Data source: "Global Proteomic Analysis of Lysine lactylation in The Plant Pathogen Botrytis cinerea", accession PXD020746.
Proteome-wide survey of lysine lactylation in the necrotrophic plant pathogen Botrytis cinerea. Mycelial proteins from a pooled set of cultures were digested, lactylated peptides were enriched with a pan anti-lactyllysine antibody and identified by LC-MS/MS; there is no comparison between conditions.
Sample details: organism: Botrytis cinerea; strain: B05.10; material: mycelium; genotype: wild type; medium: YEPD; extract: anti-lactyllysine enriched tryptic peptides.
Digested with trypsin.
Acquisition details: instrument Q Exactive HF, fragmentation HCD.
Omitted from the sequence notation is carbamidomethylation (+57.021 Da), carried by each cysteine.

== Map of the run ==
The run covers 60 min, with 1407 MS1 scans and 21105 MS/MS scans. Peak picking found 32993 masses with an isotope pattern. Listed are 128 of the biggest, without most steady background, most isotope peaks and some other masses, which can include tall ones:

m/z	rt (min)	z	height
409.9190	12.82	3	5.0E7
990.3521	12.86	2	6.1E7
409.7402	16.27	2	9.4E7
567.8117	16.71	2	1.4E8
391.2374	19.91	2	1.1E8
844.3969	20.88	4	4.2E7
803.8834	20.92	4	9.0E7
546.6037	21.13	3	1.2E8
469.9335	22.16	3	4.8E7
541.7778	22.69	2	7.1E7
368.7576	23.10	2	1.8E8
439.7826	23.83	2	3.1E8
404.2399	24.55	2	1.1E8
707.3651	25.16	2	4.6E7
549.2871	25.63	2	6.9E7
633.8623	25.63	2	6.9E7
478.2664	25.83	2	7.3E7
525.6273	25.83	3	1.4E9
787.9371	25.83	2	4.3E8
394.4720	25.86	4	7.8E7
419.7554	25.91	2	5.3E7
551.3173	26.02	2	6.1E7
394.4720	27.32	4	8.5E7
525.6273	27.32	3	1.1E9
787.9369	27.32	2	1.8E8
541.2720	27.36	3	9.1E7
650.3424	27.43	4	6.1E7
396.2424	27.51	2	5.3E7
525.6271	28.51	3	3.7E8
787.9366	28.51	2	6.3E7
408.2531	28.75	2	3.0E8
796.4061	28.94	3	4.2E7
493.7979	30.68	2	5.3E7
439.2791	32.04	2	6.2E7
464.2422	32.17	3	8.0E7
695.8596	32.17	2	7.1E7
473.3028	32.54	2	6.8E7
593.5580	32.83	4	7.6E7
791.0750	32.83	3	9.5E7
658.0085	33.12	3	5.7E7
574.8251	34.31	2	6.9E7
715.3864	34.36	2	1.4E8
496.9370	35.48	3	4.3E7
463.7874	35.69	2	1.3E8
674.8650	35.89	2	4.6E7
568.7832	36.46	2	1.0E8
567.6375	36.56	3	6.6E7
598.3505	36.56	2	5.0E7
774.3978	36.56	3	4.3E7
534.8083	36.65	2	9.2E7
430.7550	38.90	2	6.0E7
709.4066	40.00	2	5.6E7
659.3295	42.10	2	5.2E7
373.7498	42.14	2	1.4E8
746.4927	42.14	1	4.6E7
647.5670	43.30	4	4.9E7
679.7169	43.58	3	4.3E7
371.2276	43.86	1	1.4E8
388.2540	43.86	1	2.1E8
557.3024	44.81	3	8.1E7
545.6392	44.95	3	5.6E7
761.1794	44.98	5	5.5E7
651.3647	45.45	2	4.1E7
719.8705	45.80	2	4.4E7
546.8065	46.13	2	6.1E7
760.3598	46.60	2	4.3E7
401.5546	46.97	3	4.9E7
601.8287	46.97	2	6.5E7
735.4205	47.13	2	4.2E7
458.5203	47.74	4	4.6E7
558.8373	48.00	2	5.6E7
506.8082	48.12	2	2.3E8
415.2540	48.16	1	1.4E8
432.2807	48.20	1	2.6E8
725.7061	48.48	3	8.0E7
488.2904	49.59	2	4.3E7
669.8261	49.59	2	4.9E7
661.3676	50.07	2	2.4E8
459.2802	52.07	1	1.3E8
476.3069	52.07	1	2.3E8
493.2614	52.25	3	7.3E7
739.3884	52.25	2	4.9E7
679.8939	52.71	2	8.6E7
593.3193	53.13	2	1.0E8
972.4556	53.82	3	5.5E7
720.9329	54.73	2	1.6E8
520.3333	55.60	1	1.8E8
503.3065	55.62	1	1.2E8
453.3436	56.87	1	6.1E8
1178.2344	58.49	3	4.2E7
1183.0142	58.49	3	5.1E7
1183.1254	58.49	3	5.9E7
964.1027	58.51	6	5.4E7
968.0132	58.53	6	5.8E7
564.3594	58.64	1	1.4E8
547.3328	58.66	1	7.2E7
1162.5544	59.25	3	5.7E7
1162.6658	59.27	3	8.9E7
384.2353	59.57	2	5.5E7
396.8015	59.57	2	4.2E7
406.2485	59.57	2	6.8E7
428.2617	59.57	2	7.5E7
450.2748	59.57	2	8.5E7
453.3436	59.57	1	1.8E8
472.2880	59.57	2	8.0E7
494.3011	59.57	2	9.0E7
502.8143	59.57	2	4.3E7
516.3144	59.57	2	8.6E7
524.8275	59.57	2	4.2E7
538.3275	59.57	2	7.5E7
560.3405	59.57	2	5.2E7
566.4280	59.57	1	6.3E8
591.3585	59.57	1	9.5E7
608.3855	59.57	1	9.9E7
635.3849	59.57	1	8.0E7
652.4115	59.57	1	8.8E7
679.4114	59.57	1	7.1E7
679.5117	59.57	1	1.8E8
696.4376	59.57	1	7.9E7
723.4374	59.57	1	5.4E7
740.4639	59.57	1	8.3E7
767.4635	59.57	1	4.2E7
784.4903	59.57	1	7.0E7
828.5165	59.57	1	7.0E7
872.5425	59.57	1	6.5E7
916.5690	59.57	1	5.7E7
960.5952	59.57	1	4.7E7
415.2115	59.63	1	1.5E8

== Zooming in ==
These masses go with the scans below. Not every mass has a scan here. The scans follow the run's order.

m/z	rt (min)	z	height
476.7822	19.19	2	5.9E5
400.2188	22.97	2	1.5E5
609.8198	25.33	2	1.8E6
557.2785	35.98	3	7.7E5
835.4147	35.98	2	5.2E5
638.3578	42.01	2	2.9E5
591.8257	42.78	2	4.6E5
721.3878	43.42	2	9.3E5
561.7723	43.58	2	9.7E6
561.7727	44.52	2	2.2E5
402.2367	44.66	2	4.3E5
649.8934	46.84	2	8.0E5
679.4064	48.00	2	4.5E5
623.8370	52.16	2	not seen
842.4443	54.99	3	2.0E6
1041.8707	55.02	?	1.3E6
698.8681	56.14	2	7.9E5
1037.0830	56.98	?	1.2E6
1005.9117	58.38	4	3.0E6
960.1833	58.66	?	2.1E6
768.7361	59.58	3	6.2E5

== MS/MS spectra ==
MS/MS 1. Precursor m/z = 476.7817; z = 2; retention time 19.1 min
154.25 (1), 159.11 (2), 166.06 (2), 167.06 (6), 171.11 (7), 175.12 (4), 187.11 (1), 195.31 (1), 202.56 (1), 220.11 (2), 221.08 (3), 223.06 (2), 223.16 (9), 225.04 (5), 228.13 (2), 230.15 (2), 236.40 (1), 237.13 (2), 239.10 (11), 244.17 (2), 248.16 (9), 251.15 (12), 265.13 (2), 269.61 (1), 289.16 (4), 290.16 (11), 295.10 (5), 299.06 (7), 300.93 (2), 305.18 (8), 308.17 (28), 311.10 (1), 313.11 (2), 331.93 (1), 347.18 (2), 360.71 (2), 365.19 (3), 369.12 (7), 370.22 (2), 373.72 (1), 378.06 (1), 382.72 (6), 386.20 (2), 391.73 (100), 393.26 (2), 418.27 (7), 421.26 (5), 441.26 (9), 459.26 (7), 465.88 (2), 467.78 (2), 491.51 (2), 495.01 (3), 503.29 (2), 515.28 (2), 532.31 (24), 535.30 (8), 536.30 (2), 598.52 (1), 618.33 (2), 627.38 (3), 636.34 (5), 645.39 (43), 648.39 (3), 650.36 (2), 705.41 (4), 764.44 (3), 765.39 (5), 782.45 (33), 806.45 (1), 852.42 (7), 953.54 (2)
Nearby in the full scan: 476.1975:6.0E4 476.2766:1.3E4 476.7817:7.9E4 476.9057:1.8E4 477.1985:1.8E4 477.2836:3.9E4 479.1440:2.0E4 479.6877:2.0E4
Call: AVHINLGTK
Estimated confidence: very high
Alternative assignments: none
What each peak is: 391.73 y7 2+, 645.39 y6, 782.45 y7, 308.17 b3, 532.31 y5, 251.15 int. HI, 290.16 b3-H2O, 441.26 y8 2+, 248.16 y2, 223.16 int. HI-CO, 305.18 y3, 535.30 b5, 171.11 b2, 418.27 y4, 382.72 y7-H2O 2+, 421.26 b4, 705.41 b7, 764.44 y7-H2O, 627.38 y6-H2O, 648.39 b6, 365.19 int. HIN, 467.78 precursor-H2O 2+, 230.15 y2-H2O, 515.28 y5-NH3, 228.13 int. IN, 237.13 int. VH, 386.20 int. NLGT, 393.26 a4, 806.45 b8

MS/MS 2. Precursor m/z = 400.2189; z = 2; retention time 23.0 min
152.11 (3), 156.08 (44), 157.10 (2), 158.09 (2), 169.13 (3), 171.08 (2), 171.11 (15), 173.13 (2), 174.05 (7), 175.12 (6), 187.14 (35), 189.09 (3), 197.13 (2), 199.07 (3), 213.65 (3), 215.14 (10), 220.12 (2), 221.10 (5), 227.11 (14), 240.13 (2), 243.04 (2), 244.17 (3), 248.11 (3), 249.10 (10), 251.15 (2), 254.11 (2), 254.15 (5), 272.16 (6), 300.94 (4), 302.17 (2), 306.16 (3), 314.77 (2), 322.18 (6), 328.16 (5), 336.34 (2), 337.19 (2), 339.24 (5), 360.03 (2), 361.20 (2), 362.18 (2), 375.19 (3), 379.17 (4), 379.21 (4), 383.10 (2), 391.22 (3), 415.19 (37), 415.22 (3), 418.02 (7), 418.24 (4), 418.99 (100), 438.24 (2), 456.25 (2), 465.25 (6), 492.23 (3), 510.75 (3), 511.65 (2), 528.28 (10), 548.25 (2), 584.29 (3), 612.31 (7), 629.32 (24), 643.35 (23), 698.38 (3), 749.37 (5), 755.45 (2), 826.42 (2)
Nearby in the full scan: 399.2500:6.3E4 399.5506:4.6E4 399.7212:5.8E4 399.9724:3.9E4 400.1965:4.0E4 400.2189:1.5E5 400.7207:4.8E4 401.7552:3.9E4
Call: GITISTAH
Estimated confidence: very high
Alternative assignments: none
What each peak is: 156.08 y1, 415.19 y4, 629.32 y6, 171.11 b2, 227.11 y2, 528.28 y5, 272.16 b3, 254.15 b3-H2O, 328.16 y3, 244.17 a3, 306.16 y6-H2O 2+, 391.22 precursor-H2O 2+, 302.17 int. TIS

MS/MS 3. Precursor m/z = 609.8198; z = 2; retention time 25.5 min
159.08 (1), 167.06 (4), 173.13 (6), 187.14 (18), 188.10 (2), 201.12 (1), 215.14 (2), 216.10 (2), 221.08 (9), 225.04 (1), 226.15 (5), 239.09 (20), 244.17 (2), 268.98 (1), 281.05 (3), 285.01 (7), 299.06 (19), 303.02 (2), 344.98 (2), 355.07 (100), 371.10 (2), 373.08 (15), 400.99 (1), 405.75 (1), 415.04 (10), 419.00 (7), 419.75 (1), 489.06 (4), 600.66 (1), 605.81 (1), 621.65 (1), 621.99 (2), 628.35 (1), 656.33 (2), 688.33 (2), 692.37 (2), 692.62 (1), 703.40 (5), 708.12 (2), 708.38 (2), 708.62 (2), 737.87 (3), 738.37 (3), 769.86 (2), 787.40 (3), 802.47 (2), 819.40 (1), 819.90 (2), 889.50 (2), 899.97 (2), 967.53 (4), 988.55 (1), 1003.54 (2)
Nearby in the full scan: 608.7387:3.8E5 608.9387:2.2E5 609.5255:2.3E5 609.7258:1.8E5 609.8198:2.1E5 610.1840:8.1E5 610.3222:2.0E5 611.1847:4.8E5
Call: NTNSVGLEVASK
Estimated confidence: moderate
Alternative assignments: none
What each peak is: 703.40 y7, 216.10 b2, 1003.54 y10, 802.47 y8, 889.50 y9, 188.10 a2

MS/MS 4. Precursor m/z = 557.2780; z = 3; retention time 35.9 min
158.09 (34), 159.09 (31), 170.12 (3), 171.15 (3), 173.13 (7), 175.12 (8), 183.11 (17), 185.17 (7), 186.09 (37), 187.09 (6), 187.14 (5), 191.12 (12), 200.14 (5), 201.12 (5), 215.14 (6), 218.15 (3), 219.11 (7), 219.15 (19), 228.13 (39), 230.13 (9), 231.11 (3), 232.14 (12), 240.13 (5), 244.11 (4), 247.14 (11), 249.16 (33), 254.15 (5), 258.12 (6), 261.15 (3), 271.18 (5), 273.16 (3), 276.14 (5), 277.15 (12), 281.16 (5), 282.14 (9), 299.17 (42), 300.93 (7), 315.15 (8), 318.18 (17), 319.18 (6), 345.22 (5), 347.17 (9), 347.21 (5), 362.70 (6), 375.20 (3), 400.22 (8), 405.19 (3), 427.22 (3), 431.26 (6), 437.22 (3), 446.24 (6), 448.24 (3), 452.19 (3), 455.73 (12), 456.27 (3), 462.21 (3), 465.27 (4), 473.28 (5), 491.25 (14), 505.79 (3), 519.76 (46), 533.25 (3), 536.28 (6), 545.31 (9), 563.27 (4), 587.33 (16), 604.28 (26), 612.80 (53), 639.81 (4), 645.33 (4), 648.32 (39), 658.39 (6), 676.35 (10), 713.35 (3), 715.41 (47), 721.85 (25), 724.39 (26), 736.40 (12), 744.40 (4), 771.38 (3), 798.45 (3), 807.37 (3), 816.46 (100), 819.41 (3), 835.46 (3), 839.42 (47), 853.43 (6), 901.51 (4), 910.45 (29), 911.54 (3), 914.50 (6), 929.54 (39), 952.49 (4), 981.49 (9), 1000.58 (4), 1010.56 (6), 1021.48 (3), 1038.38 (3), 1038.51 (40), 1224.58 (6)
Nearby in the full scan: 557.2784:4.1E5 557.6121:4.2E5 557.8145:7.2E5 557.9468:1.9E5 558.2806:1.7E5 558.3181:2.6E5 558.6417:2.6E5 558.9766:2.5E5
Call: GAVFAWGAGEHNQLGR
Estimated confidence: very high
Alternative assignments: none
What each peak is: 612.80 y11 2+, 519.76 y10 2+, 1038.51 y10, 228.13 b3, 648.32 y12 2+, 158.09 y1-NH3, 159.09 W immonium, 910.45 y8, 724.39 y6, 604.28 y11-NH3 2+, 721.85 y13 2+, 219.15 int. VF-CO, 587.33 y5, 491.25 y9 2+, 232.14 y2, 191.12 int. FA-CO, 455.73 y8 2+, 247.14 int. VF, 981.49 y9, 230.13 int. AW-CO, 315.15 int. AWG, 175.12 y1, 219.11 int. FA, 258.12 int. AW, 446.24 b5, 853.43 y7, 1224.58 y11, 362.70 y6 2+, 345.22 y3, 473.28 y4, 347.21 a4, 200.14 a3, 244.11 int. WG, 639.81 y12-NH3 2+, 533.25 b11-H2O 2+, 427.22 y7 2+, 405.19 int. FAW, 375.20 b4, 771.38 y14 2+, 462.21 int. FAWG, 1021.48 y10-NH3
Looks chimeric with: NALTGLNIGGGK (2+), giving 186.09 b2, 261.15 y3, 299.17 b3, 318.18 y4, 400.22 b4, 431.26 y5, 545.31 y6, 658.39 y7, 715.41 y8, 816.46 y9, 929.54 y10, 1000.58 y11

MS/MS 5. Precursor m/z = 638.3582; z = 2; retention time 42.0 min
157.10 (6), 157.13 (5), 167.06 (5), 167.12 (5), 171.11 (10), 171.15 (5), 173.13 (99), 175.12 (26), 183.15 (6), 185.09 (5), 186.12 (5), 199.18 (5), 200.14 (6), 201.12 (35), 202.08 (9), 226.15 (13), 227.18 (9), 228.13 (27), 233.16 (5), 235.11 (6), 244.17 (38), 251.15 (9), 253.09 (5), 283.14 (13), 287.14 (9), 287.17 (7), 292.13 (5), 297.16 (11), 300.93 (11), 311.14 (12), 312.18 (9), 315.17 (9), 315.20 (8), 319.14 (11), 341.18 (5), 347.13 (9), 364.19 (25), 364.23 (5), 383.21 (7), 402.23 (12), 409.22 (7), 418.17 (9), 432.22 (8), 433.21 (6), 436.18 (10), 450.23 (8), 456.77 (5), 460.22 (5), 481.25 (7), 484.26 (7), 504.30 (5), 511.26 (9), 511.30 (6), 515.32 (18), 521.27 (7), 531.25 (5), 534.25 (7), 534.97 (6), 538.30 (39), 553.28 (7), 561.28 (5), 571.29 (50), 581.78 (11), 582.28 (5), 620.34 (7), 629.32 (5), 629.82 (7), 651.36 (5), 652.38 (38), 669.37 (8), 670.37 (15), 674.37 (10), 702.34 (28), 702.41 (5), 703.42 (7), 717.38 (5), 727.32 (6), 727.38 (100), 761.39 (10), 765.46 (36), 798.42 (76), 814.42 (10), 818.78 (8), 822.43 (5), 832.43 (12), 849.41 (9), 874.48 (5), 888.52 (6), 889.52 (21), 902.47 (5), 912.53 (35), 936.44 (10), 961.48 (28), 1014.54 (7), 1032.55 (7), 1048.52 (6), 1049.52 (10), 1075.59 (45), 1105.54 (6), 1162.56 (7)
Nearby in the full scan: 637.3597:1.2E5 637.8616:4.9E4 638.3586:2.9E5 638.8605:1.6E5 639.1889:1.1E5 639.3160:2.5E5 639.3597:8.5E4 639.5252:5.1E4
Call: SIYFLHLSAPK
Estimated confidence: very high
Alternative assignments: none
What each peak is: 173.13 a2, 1075.59 y9, 538.30 y9 2+, 244.17 y2, 652.38 y6, 765.46 y7, 912.53 y8, 201.12 b2, 364.19 b3, 515.32 y5, 226.15 y2-H2O, 402.23 y4, 761.39 b6, 511.26 b4, 315.20 y3, 409.22 int. HLSA, 1014.54 b9-H2O, 1032.55 b9, 511.30 int. FLHL, 874.48 b7, 456.77 y8 2+, 364.23 int. LHL

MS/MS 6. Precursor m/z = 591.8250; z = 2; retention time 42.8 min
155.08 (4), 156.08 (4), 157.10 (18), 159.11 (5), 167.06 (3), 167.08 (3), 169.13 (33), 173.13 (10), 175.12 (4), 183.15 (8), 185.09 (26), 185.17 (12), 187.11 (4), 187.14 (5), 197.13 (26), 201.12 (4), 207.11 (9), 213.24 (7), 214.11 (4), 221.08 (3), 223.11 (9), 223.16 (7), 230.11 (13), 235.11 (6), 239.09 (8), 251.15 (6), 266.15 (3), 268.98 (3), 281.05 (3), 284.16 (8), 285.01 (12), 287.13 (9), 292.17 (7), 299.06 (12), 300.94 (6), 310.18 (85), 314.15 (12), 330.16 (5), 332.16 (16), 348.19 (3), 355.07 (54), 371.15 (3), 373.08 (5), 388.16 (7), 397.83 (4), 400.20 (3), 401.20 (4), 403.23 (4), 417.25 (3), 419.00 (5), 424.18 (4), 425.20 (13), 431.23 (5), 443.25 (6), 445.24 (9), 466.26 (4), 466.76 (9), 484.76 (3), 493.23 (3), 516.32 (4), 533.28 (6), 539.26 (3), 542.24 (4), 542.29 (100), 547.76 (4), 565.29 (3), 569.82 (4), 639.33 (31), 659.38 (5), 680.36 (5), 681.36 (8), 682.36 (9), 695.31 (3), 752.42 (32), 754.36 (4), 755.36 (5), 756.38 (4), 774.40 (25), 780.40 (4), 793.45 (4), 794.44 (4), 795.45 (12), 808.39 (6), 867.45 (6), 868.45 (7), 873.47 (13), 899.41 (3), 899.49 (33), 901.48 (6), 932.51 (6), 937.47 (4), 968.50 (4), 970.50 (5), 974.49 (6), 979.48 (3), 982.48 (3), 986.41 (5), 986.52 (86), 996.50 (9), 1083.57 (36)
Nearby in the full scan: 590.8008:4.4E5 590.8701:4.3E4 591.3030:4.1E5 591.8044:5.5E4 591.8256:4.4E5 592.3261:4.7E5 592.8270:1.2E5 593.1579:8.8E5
Call: VPSFIK[+86.0368]DYK
Estimated confidence: high
Alternative assignments: none
What each peak is: 542.29 y8 2+, 986.52 y7, 310.18 y2, 1083.57 y8, 899.49 y6, 169.13 a2, 752.42 y5, 639.33 y4, 197.13 b2, 185.09 int. PS, 774.40 int. PSFIK[+86.0368]D, 157.10 int. PS-CO, 332.16 int. PSF, 873.47 b7, 425.20 y3, 314.15 int. PSF-H2O, 445.24 int. PSFI, 207.11 int. SF-CO, 284.16 b3, 292.17 y2-H2O, 443.25 int. IK[+86.0368]D, 235.11 int. SF, 533.28 y8-H2O 2+, 431.23 b4, 330.16 int. K[+86.0368]D, 659.38 int. PSFIK[+86.0368], 968.50 y7-H2O, 403.23 a4, 167.08 int. PS-H2O, 266.15 b3-H2O, 493.23 int. K[+86.0368]DY, 484.76 y7-H2O 2+

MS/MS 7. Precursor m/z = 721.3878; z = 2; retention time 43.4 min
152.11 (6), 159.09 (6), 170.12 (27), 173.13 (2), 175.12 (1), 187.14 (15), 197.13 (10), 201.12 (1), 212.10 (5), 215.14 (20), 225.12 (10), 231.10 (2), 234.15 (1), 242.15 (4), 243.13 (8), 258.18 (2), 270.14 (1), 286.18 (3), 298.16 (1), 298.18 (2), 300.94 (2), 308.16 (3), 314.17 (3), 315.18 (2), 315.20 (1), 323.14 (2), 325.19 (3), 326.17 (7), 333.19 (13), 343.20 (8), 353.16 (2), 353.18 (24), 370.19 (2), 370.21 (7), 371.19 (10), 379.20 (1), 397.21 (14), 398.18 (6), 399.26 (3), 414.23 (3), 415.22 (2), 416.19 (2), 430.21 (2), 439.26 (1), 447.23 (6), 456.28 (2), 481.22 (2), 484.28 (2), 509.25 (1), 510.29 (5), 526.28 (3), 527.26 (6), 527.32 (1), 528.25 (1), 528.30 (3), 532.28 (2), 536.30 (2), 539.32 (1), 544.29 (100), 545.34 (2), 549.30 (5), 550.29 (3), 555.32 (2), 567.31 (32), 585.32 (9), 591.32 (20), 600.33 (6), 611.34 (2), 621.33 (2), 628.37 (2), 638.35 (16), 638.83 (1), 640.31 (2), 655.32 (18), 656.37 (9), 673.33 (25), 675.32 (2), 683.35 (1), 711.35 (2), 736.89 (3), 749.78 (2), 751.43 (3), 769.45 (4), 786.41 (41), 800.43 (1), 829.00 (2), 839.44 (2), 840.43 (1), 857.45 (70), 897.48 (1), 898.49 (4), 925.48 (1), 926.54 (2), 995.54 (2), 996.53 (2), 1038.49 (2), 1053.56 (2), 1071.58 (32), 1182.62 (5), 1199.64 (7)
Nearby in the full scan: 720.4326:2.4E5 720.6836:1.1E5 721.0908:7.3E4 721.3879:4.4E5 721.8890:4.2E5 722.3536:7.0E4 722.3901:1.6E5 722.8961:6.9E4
Call: ELQK[+86.0368]ALEPNWK
Estimated confidence: high
Alternative assignments: none
What each peak is: 544.29 y4, 857.45 y7, 786.41 y6, 567.31 b4-H2O, 1071.58 y8, 673.33 y5, 353.18 b3-H2O, 215.14 a2, 591.32 y9-H2O 2+, 655.32 y5-H2O, 638.35 b5-H2O, 333.19 y2, 225.12 b2-H2O, 371.19 b3, 585.32 b4, 656.37 b5, 343.20 a3, 243.13 b2, 1199.64 y9, 527.26 y4-NH3, 447.23 y3, 159.09 W immonium, 600.33 y9 2+, 398.18 int. PNW, 212.10 int. PN, 1182.62 y9-NH3, 898.49 b7, 242.15 int. LQ, 286.18 int. K[+86.0368]A, 528.30 int. K[+86.0368]ALE, 399.26 int. K[+86.0368]AL, 414.23 int. QK[+86.0368]A, 751.43 b6-H2O, 314.17 int. ALE, 526.28 y4-H2O, 536.30 y8 2+, 839.44 y7-H2O, 456.28 int. LQK[+86.0368], 628.37 a5, 258.18 int. K[+86.0368]A-CO, 430.21 y3-NH3, 996.53 b8 isotope, 1053.56 y8-H2O, 315.18 y2-H2O, 995.54 b8, 840.43 y7-NH3, 527.32 int. LQK[+86.0368]A

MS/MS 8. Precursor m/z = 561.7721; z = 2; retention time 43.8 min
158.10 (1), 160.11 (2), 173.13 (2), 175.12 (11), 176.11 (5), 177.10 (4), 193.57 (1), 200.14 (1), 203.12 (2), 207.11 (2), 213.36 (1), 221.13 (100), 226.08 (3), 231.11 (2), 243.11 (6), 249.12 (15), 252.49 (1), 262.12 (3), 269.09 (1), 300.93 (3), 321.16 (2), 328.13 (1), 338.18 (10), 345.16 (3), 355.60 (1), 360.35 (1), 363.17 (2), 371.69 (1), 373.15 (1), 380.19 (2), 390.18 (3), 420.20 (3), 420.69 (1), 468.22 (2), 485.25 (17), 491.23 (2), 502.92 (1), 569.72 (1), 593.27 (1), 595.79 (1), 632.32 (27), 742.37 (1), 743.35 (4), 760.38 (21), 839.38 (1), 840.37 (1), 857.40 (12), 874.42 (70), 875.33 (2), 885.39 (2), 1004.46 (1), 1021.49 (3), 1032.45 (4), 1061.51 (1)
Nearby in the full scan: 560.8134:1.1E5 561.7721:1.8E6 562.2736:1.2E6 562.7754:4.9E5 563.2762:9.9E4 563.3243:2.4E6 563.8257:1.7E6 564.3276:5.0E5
Call: TFNQFFYR
Estimated confidence: very high
Alternative assignments: none
What each peak is: 221.13 a2, 874.42 y6, 632.32 y4, 760.38 y5, 485.25 y3, 249.12 b2, 857.40 y6-NH3, 175.12 y1, 338.18 y2, 243.11 int. NQ, 743.35 y5-NH3, 345.16 b3-H2O, 1021.49 y7, 262.12 int. FN, 390.18 int. FNQ, 321.16 y2-NH3, 468.22 y3-NH3, 231.11 b2-H2O, 363.17 b3, 491.23 b4, 1004.46 y7-NH3

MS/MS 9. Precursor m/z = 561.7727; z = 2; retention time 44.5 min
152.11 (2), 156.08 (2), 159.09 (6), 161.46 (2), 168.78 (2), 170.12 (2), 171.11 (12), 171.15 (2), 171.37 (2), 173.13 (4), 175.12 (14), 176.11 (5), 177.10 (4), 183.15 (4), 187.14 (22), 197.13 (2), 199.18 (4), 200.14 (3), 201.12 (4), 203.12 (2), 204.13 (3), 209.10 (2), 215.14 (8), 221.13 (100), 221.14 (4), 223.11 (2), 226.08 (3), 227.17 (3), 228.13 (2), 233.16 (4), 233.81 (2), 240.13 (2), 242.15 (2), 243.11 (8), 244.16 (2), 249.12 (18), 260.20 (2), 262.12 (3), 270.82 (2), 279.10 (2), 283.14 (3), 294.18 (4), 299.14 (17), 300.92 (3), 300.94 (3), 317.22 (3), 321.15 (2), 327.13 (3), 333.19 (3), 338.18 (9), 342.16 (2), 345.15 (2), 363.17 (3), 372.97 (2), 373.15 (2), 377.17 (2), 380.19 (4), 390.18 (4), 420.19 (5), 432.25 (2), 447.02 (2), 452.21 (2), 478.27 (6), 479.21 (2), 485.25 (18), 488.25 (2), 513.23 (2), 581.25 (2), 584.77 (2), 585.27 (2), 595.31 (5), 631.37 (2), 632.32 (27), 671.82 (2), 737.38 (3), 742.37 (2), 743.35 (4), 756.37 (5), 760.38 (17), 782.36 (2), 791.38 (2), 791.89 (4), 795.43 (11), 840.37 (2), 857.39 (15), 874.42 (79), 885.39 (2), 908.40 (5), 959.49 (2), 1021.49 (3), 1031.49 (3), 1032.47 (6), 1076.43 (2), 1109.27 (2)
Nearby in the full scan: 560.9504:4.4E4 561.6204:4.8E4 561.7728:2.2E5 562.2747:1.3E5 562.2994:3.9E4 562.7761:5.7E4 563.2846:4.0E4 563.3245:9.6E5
Same precursor as scan 8. Shared peaks include that scan's b3, y1, y2, y3, y4, y5, y6 and y7.
Call: TFNQFFYR
Estimated confidence: very high
Alternative assignments: none
What each peak is: 221.13 a2, 874.42 y6, 632.32 y4, 249.12 b2, 485.25 y3, 760.38 y5, 857.39 y6-NH3, 175.12 y1, 338.18 y2, 243.11 int. NQ, 390.18 int. FNQ, 743.35 y5-NH3, 1021.49 y7, 262.12 int. FN, 363.17 b3, 345.15 b3-H2O, 321.15 y2-NH3

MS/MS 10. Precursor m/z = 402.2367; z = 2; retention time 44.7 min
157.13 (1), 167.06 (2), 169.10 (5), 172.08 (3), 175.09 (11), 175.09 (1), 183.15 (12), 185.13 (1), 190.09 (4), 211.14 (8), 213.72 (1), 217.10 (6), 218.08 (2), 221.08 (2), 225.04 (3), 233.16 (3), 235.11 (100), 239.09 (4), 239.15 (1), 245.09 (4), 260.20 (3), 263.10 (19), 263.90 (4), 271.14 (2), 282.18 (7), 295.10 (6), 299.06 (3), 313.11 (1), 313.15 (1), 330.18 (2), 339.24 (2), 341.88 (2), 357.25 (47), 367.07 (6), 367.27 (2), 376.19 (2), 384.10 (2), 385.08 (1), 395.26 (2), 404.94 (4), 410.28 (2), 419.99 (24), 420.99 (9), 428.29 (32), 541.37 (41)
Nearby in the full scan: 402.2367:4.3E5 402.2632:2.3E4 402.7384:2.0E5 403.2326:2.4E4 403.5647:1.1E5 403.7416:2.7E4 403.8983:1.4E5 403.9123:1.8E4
Call: DFLAPIK
Estimated confidence: low
Alternative assignments: none
What each peak is: 235.11 a2, 357.25 y3, 541.37 y5, 428.29 y4, 263.10 b2, 183.15 int. PI-CO, 211.14 int. PI, 282.18 int. LAP, 169.10 int. AP, 245.09 b2-H2O, 260.20 y2, 376.19 b3, 339.24 y3-H2O, 410.28 y4-H2O, 395.26 int. LAPI, 185.13 int. LA, 157.13 int. LA-CO

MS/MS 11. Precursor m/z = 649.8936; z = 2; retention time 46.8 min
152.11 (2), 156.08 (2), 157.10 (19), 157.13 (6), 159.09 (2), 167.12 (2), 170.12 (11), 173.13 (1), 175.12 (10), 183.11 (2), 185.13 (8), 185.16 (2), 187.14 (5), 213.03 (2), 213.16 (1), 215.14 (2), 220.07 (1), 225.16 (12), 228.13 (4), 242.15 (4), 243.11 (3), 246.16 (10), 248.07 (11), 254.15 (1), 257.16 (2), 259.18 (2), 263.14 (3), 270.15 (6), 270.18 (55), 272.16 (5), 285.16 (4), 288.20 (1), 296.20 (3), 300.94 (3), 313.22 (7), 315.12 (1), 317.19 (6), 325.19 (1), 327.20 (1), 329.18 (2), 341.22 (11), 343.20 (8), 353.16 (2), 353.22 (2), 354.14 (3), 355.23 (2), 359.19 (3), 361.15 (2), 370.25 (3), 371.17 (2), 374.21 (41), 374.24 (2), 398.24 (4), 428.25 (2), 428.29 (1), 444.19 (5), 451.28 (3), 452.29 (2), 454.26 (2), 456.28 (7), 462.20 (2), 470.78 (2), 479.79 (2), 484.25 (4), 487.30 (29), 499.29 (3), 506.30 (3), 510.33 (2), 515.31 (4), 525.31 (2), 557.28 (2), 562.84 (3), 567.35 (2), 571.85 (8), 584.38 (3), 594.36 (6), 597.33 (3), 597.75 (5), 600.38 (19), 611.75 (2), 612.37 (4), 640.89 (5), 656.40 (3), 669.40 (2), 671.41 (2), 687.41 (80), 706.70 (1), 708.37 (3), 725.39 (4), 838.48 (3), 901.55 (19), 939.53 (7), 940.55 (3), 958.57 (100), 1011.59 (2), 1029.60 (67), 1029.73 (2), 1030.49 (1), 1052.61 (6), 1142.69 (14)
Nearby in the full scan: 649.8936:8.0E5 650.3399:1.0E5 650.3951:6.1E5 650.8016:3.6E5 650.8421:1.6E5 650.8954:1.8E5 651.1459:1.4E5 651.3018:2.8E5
Call: GVLAGK[+86.0368]SLLGAAR
Estimated confidence: high
Alternative assignments: none
What each peak is: 958.57 y9, 687.41 y7, 1029.60 y10, 270.18 b3, 374.21 y4, 487.30 y5, 157.10 b2, 901.55 y8, 600.38 y6, 1142.69 y11, 341.22 b4, 246.16 y2, 175.12 y1, 571.85 y11 2+, 185.13 int. LA, 343.20 int. AGK[+86.0368], 456.28 int. LAGK[+86.0368], 313.22 a4, 317.19 y3, 157.13 int. LA-CO, 594.36 b6-H2O, 640.89 precursor-H2O 2+, 272.16 int. GK[+86.0368], 242.15 int. LAG, 515.31 y10 2+, 612.37 b6, 398.24 b5, 451.28 y8 2+, 370.25 a5, 359.19 int. GK[+86.0368]S, 940.55 y9-H2O, 584.38 a6, 506.30 y10-H2O 2+, 479.79 y9 2+, 355.23 int. LLGA, 669.40 y7-H2O, 470.78 y9-H2O 2+, 185.16 int. VL-CO, 213.16 int. VL

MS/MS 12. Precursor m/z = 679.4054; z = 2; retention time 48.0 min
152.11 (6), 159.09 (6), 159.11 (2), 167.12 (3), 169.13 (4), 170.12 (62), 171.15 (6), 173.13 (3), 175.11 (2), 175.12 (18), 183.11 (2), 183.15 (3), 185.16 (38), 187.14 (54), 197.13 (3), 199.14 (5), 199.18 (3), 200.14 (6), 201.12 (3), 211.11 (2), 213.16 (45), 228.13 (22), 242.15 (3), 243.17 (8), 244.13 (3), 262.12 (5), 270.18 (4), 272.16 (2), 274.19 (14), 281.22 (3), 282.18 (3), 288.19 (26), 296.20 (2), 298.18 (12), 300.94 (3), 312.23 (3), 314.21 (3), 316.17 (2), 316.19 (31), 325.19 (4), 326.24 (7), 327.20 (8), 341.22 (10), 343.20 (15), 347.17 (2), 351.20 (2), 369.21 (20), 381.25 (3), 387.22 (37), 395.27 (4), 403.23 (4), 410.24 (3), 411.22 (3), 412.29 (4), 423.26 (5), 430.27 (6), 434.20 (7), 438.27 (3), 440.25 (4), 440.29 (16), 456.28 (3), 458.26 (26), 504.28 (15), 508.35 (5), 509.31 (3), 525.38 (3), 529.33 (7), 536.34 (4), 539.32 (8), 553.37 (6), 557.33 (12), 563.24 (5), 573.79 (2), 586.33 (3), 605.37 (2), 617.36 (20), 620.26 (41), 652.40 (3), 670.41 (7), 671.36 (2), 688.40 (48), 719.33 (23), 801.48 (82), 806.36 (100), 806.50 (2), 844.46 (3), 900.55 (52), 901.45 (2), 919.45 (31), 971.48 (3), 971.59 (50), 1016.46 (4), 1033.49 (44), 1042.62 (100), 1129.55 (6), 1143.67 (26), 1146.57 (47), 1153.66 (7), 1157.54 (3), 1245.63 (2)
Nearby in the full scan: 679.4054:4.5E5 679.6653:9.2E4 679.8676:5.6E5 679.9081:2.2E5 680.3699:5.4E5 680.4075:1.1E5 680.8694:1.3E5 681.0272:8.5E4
Call: K[+86.0368]TAAVLALTEVR
Estimated confidence: high
Alternative assignments: none
What each peak is: 1042.62 y10, 801.48 y7, 187.14 a1, 900.55 y8, 971.59 y9, 688.40 y6, 213.16 int. VL, 185.16 int. VL-CO, 387.22 b3, 316.19 b2, 1143.67 y11, 458.26 b4, 288.19 a2, 617.36 y5, 369.21 b3-H2O, 175.12 y1, 343.20 int. TAAV, 504.28 y4, 274.19 y2, 298.18 b2-H2O, 557.33 b5, 539.32 b5-H2O, 529.33 a5, 430.27 a4, 403.23 y3, 440.25 b4-H2O, 652.40 b6-H2O, 244.13 int. TAA, 242.15 int. AAV

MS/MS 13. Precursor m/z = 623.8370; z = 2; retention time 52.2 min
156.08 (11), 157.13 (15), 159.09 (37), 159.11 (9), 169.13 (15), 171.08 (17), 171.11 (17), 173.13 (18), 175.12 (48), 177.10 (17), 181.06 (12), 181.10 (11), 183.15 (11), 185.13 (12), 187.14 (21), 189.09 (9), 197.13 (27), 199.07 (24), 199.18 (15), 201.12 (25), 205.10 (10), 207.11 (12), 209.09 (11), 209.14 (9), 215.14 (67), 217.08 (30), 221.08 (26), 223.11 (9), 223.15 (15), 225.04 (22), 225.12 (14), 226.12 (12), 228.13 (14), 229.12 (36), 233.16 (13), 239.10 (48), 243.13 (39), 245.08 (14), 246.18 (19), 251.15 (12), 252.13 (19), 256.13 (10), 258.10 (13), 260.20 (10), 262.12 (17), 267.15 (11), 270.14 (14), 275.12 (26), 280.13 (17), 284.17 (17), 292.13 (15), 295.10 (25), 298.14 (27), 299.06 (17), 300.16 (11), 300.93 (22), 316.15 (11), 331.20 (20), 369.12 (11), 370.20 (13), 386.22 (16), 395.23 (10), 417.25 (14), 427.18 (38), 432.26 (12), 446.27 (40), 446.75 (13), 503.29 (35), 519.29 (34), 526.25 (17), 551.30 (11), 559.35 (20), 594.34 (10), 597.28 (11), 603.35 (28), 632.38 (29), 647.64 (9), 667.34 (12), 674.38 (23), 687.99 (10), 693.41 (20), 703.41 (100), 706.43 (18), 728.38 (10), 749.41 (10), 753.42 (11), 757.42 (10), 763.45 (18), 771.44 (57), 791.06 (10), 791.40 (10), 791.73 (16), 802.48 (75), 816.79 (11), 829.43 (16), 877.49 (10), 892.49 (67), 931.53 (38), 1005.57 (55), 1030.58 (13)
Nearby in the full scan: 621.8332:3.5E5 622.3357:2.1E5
Call: ESVEVALSWVK
Estimated confidence: very high
Alternative assignments: none
What each peak is: 703.41 y6, 802.48 y7, 427.18 b4-H2O, 931.53 y8, 159.09 W immonium, 519.29 y4, 217.08 b2, 632.38 y5, 298.14 b3-H2O, 199.07 b2-H2O, 246.18 y2, 526.25 b5-H2O, 1030.58 y9, 432.26 y3, 597.28 b6-H2O, 300.16 int. EVA, 316.15 b3, 728.38 b7, 189.09 a2

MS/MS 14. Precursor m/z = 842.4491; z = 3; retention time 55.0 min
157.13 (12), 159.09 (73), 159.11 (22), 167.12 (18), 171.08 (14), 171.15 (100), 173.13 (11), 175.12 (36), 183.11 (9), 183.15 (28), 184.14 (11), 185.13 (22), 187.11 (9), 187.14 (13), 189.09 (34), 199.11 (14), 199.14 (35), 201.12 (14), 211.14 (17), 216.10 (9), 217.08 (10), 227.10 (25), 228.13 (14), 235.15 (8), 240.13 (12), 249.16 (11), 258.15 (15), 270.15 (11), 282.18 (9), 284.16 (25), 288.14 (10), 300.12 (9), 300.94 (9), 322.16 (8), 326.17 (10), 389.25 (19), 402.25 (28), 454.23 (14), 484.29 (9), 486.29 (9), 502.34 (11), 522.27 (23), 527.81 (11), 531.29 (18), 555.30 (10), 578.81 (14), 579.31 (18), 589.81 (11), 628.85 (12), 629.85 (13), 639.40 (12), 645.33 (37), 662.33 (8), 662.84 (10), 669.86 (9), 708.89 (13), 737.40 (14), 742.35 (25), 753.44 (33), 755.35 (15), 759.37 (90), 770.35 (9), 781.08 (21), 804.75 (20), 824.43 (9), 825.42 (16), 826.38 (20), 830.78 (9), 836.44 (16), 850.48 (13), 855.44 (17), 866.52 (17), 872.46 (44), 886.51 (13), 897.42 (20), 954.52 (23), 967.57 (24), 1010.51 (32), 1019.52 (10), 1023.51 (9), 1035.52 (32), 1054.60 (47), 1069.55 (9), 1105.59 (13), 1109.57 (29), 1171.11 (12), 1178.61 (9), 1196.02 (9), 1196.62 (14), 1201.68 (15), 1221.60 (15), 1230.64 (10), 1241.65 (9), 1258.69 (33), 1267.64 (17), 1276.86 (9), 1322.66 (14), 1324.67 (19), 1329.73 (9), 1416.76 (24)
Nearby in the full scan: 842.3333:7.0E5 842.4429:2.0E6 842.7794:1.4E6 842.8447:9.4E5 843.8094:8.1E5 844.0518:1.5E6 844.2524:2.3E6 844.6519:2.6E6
Call: IAMSSQHAALVSAGFSTLNHLLTR
Estimated confidence: very high
Alternative assignments: none
What each peak is: 1054.60 y9, 175.12 y1, 1258.69 y11, 753.44 y6, 1010.51 b10, 1109.57 b11, 967.57 y8, 1416.76 y13, 954.52 y18 2+, 185.13 b2, 781.08 y22 3+, 897.42 b9, 826.38 b8, 804.75 y23 3+, 1324.67 b14, 389.25 y3, 167.12 b2-H2O, 1267.64 b13, 866.52 y7, 836.44 precursor-H2O 3+, 1201.68 y10, 258.15 int. VSA, 755.35 b7, 737.40 y21 3+, 1196.62 b12, 629.85 y11 2+, 1105.59 y21 2+, 708.89 y13 2+, 850.48 y16 2+, 240.13 int. VSA-H2O, 639.40 y5, 1171.11 y22 2+, 157.13 a2, 527.81 y9 2+, 502.34 y4, 589.81 b12-H2O 2+, 662.84 b14 2+, 555.30 b11 2+, 216.10 int. SAG, 1241.65 y11-NH3, 484.29 y8 2+, 1329.73 y12, 1178.61 b12-H2O

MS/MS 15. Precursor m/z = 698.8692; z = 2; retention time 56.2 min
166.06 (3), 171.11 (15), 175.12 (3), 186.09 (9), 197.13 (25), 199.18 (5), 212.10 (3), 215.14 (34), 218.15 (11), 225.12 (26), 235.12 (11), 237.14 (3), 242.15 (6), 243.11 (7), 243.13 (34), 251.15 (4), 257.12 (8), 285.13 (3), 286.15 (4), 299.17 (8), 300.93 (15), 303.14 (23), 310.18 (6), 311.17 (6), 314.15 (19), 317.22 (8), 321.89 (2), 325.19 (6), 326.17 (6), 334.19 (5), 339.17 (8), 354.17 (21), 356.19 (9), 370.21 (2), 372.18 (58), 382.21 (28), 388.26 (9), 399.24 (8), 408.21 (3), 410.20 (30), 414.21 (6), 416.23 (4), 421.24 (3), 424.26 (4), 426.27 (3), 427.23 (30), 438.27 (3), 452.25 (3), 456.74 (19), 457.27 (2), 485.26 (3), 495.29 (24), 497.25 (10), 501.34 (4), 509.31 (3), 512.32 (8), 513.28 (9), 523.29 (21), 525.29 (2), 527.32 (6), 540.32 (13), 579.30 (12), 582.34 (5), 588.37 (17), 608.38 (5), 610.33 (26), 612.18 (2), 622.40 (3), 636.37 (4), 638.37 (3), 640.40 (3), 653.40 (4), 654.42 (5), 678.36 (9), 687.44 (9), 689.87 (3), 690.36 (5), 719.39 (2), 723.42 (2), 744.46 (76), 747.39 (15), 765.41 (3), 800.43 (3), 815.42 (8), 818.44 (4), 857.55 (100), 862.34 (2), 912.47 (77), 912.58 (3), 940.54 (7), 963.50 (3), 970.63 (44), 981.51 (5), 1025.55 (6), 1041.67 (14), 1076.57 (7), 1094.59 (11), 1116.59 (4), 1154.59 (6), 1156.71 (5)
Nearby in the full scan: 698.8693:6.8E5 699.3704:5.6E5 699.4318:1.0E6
Call: ELEIPHVYIHF
Estimated confidence: very high
Alternative assignments: none
What each peak is: 912.47 y7, 372.18 b3, 215.14 a2, 243.13 b2, 610.33 int. PHVYI, 225.12 b2-H2O, 303.14 y2, 354.17 b3-H2O, 456.74 y7 2+, 747.39 int. PHVYIH, 579.30 y4, 1094.59 b9, 497.25 int. PHVY, 513.28 y8 2+, 678.36 y5, 815.42 y6, 1076.57 b9-H2O, 1154.59 y9, 414.21 int. YIH, 1025.55 y8, 334.19 int. PHV, 981.51 b8, 416.23 y3, 818.44 b7, 963.50 b8-H2O, 408.21 y6 2+, 485.26 b4, 800.43 b7-H2O, 285.13 y2-H2O, 689.87 precursor-H2O 2+

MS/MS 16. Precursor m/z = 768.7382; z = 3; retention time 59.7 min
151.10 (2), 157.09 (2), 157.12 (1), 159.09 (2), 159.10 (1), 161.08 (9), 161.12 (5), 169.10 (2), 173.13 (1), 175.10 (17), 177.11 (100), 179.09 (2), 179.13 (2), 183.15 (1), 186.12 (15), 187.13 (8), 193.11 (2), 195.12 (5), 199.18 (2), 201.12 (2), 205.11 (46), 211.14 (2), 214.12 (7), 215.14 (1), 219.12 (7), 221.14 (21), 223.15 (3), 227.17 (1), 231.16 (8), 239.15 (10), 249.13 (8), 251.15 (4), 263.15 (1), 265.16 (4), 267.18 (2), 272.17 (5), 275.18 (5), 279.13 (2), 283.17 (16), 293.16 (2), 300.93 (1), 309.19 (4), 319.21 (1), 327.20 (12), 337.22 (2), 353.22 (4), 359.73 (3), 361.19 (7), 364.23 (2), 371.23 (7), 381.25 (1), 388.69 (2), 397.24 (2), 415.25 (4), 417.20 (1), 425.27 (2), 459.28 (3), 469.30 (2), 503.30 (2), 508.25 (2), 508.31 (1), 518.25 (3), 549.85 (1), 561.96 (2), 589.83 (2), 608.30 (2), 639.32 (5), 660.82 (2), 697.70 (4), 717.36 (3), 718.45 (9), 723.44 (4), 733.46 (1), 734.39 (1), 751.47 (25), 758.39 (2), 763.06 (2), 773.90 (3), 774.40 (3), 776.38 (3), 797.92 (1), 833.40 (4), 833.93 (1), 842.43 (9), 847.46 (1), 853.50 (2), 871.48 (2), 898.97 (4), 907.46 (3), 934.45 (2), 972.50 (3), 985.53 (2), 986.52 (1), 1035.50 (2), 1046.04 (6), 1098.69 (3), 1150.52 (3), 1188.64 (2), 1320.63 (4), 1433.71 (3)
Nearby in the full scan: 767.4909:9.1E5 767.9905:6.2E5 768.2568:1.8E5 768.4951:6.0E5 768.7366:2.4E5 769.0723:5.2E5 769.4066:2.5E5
Call: NVFFLHLLGLDTTGHGFRPY
Estimated confidence: very high
Alternative assignments: none
What each peak is: 186.12 a2, 842.43 y15 2+, 214.12 b2, 361.19 b3, 1046.04 y18 2+, 639.32 y5, 833.40 y7, 1320.63 y12, 697.70 y18 3+, 898.97 y16 2+, 1433.71 y13, 774.40 y14 2+ isotope, 972.50 y17 2+, 717.36 y13 2+, 1150.52 y10, 773.90 y14 2+, 518.25 y9 2+, 776.38 y6, 660.82 y12 2+, 508.25 b4, 388.69 y6 2+, 763.06 precursor-NH3 3+, 871.48 b7, 934.45 y8, 1035.50 y9, 758.39 b6, 279.13 y2, 417.20 y7 2+

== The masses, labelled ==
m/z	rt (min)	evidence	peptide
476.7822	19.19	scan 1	AVHINLGTK
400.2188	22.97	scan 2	GITISTAH
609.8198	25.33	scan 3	NTNSVGLEVASK (uncertain)
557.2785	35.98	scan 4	GAVFAWGAGEHNQLGR
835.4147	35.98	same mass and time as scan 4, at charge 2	GAVFAWGAGEHNQLGR
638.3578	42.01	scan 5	SIYFLHLSAPK
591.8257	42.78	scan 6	VPSFIK[+86.0368]DYK
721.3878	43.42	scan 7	ELQK[+86.0368]ALEPNWK
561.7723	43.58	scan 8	TFNQFFYR
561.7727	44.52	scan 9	TFNQFFYR
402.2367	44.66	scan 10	DFLAPIK (uncertain)
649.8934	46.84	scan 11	GVLAGK[+86.0368]SLLGAAR
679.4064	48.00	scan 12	K[+86.0368]TAAVLALTEVR
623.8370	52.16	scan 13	ESVEVALSWVK
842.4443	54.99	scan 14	IAMSSQHAALVSAGFSTLNHLLTR
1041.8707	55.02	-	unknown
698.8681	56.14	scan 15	ELEIPHVYIHF
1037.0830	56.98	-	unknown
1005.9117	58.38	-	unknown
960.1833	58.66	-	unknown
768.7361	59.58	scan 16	NVFFLHLLGLDTTGHGFRPY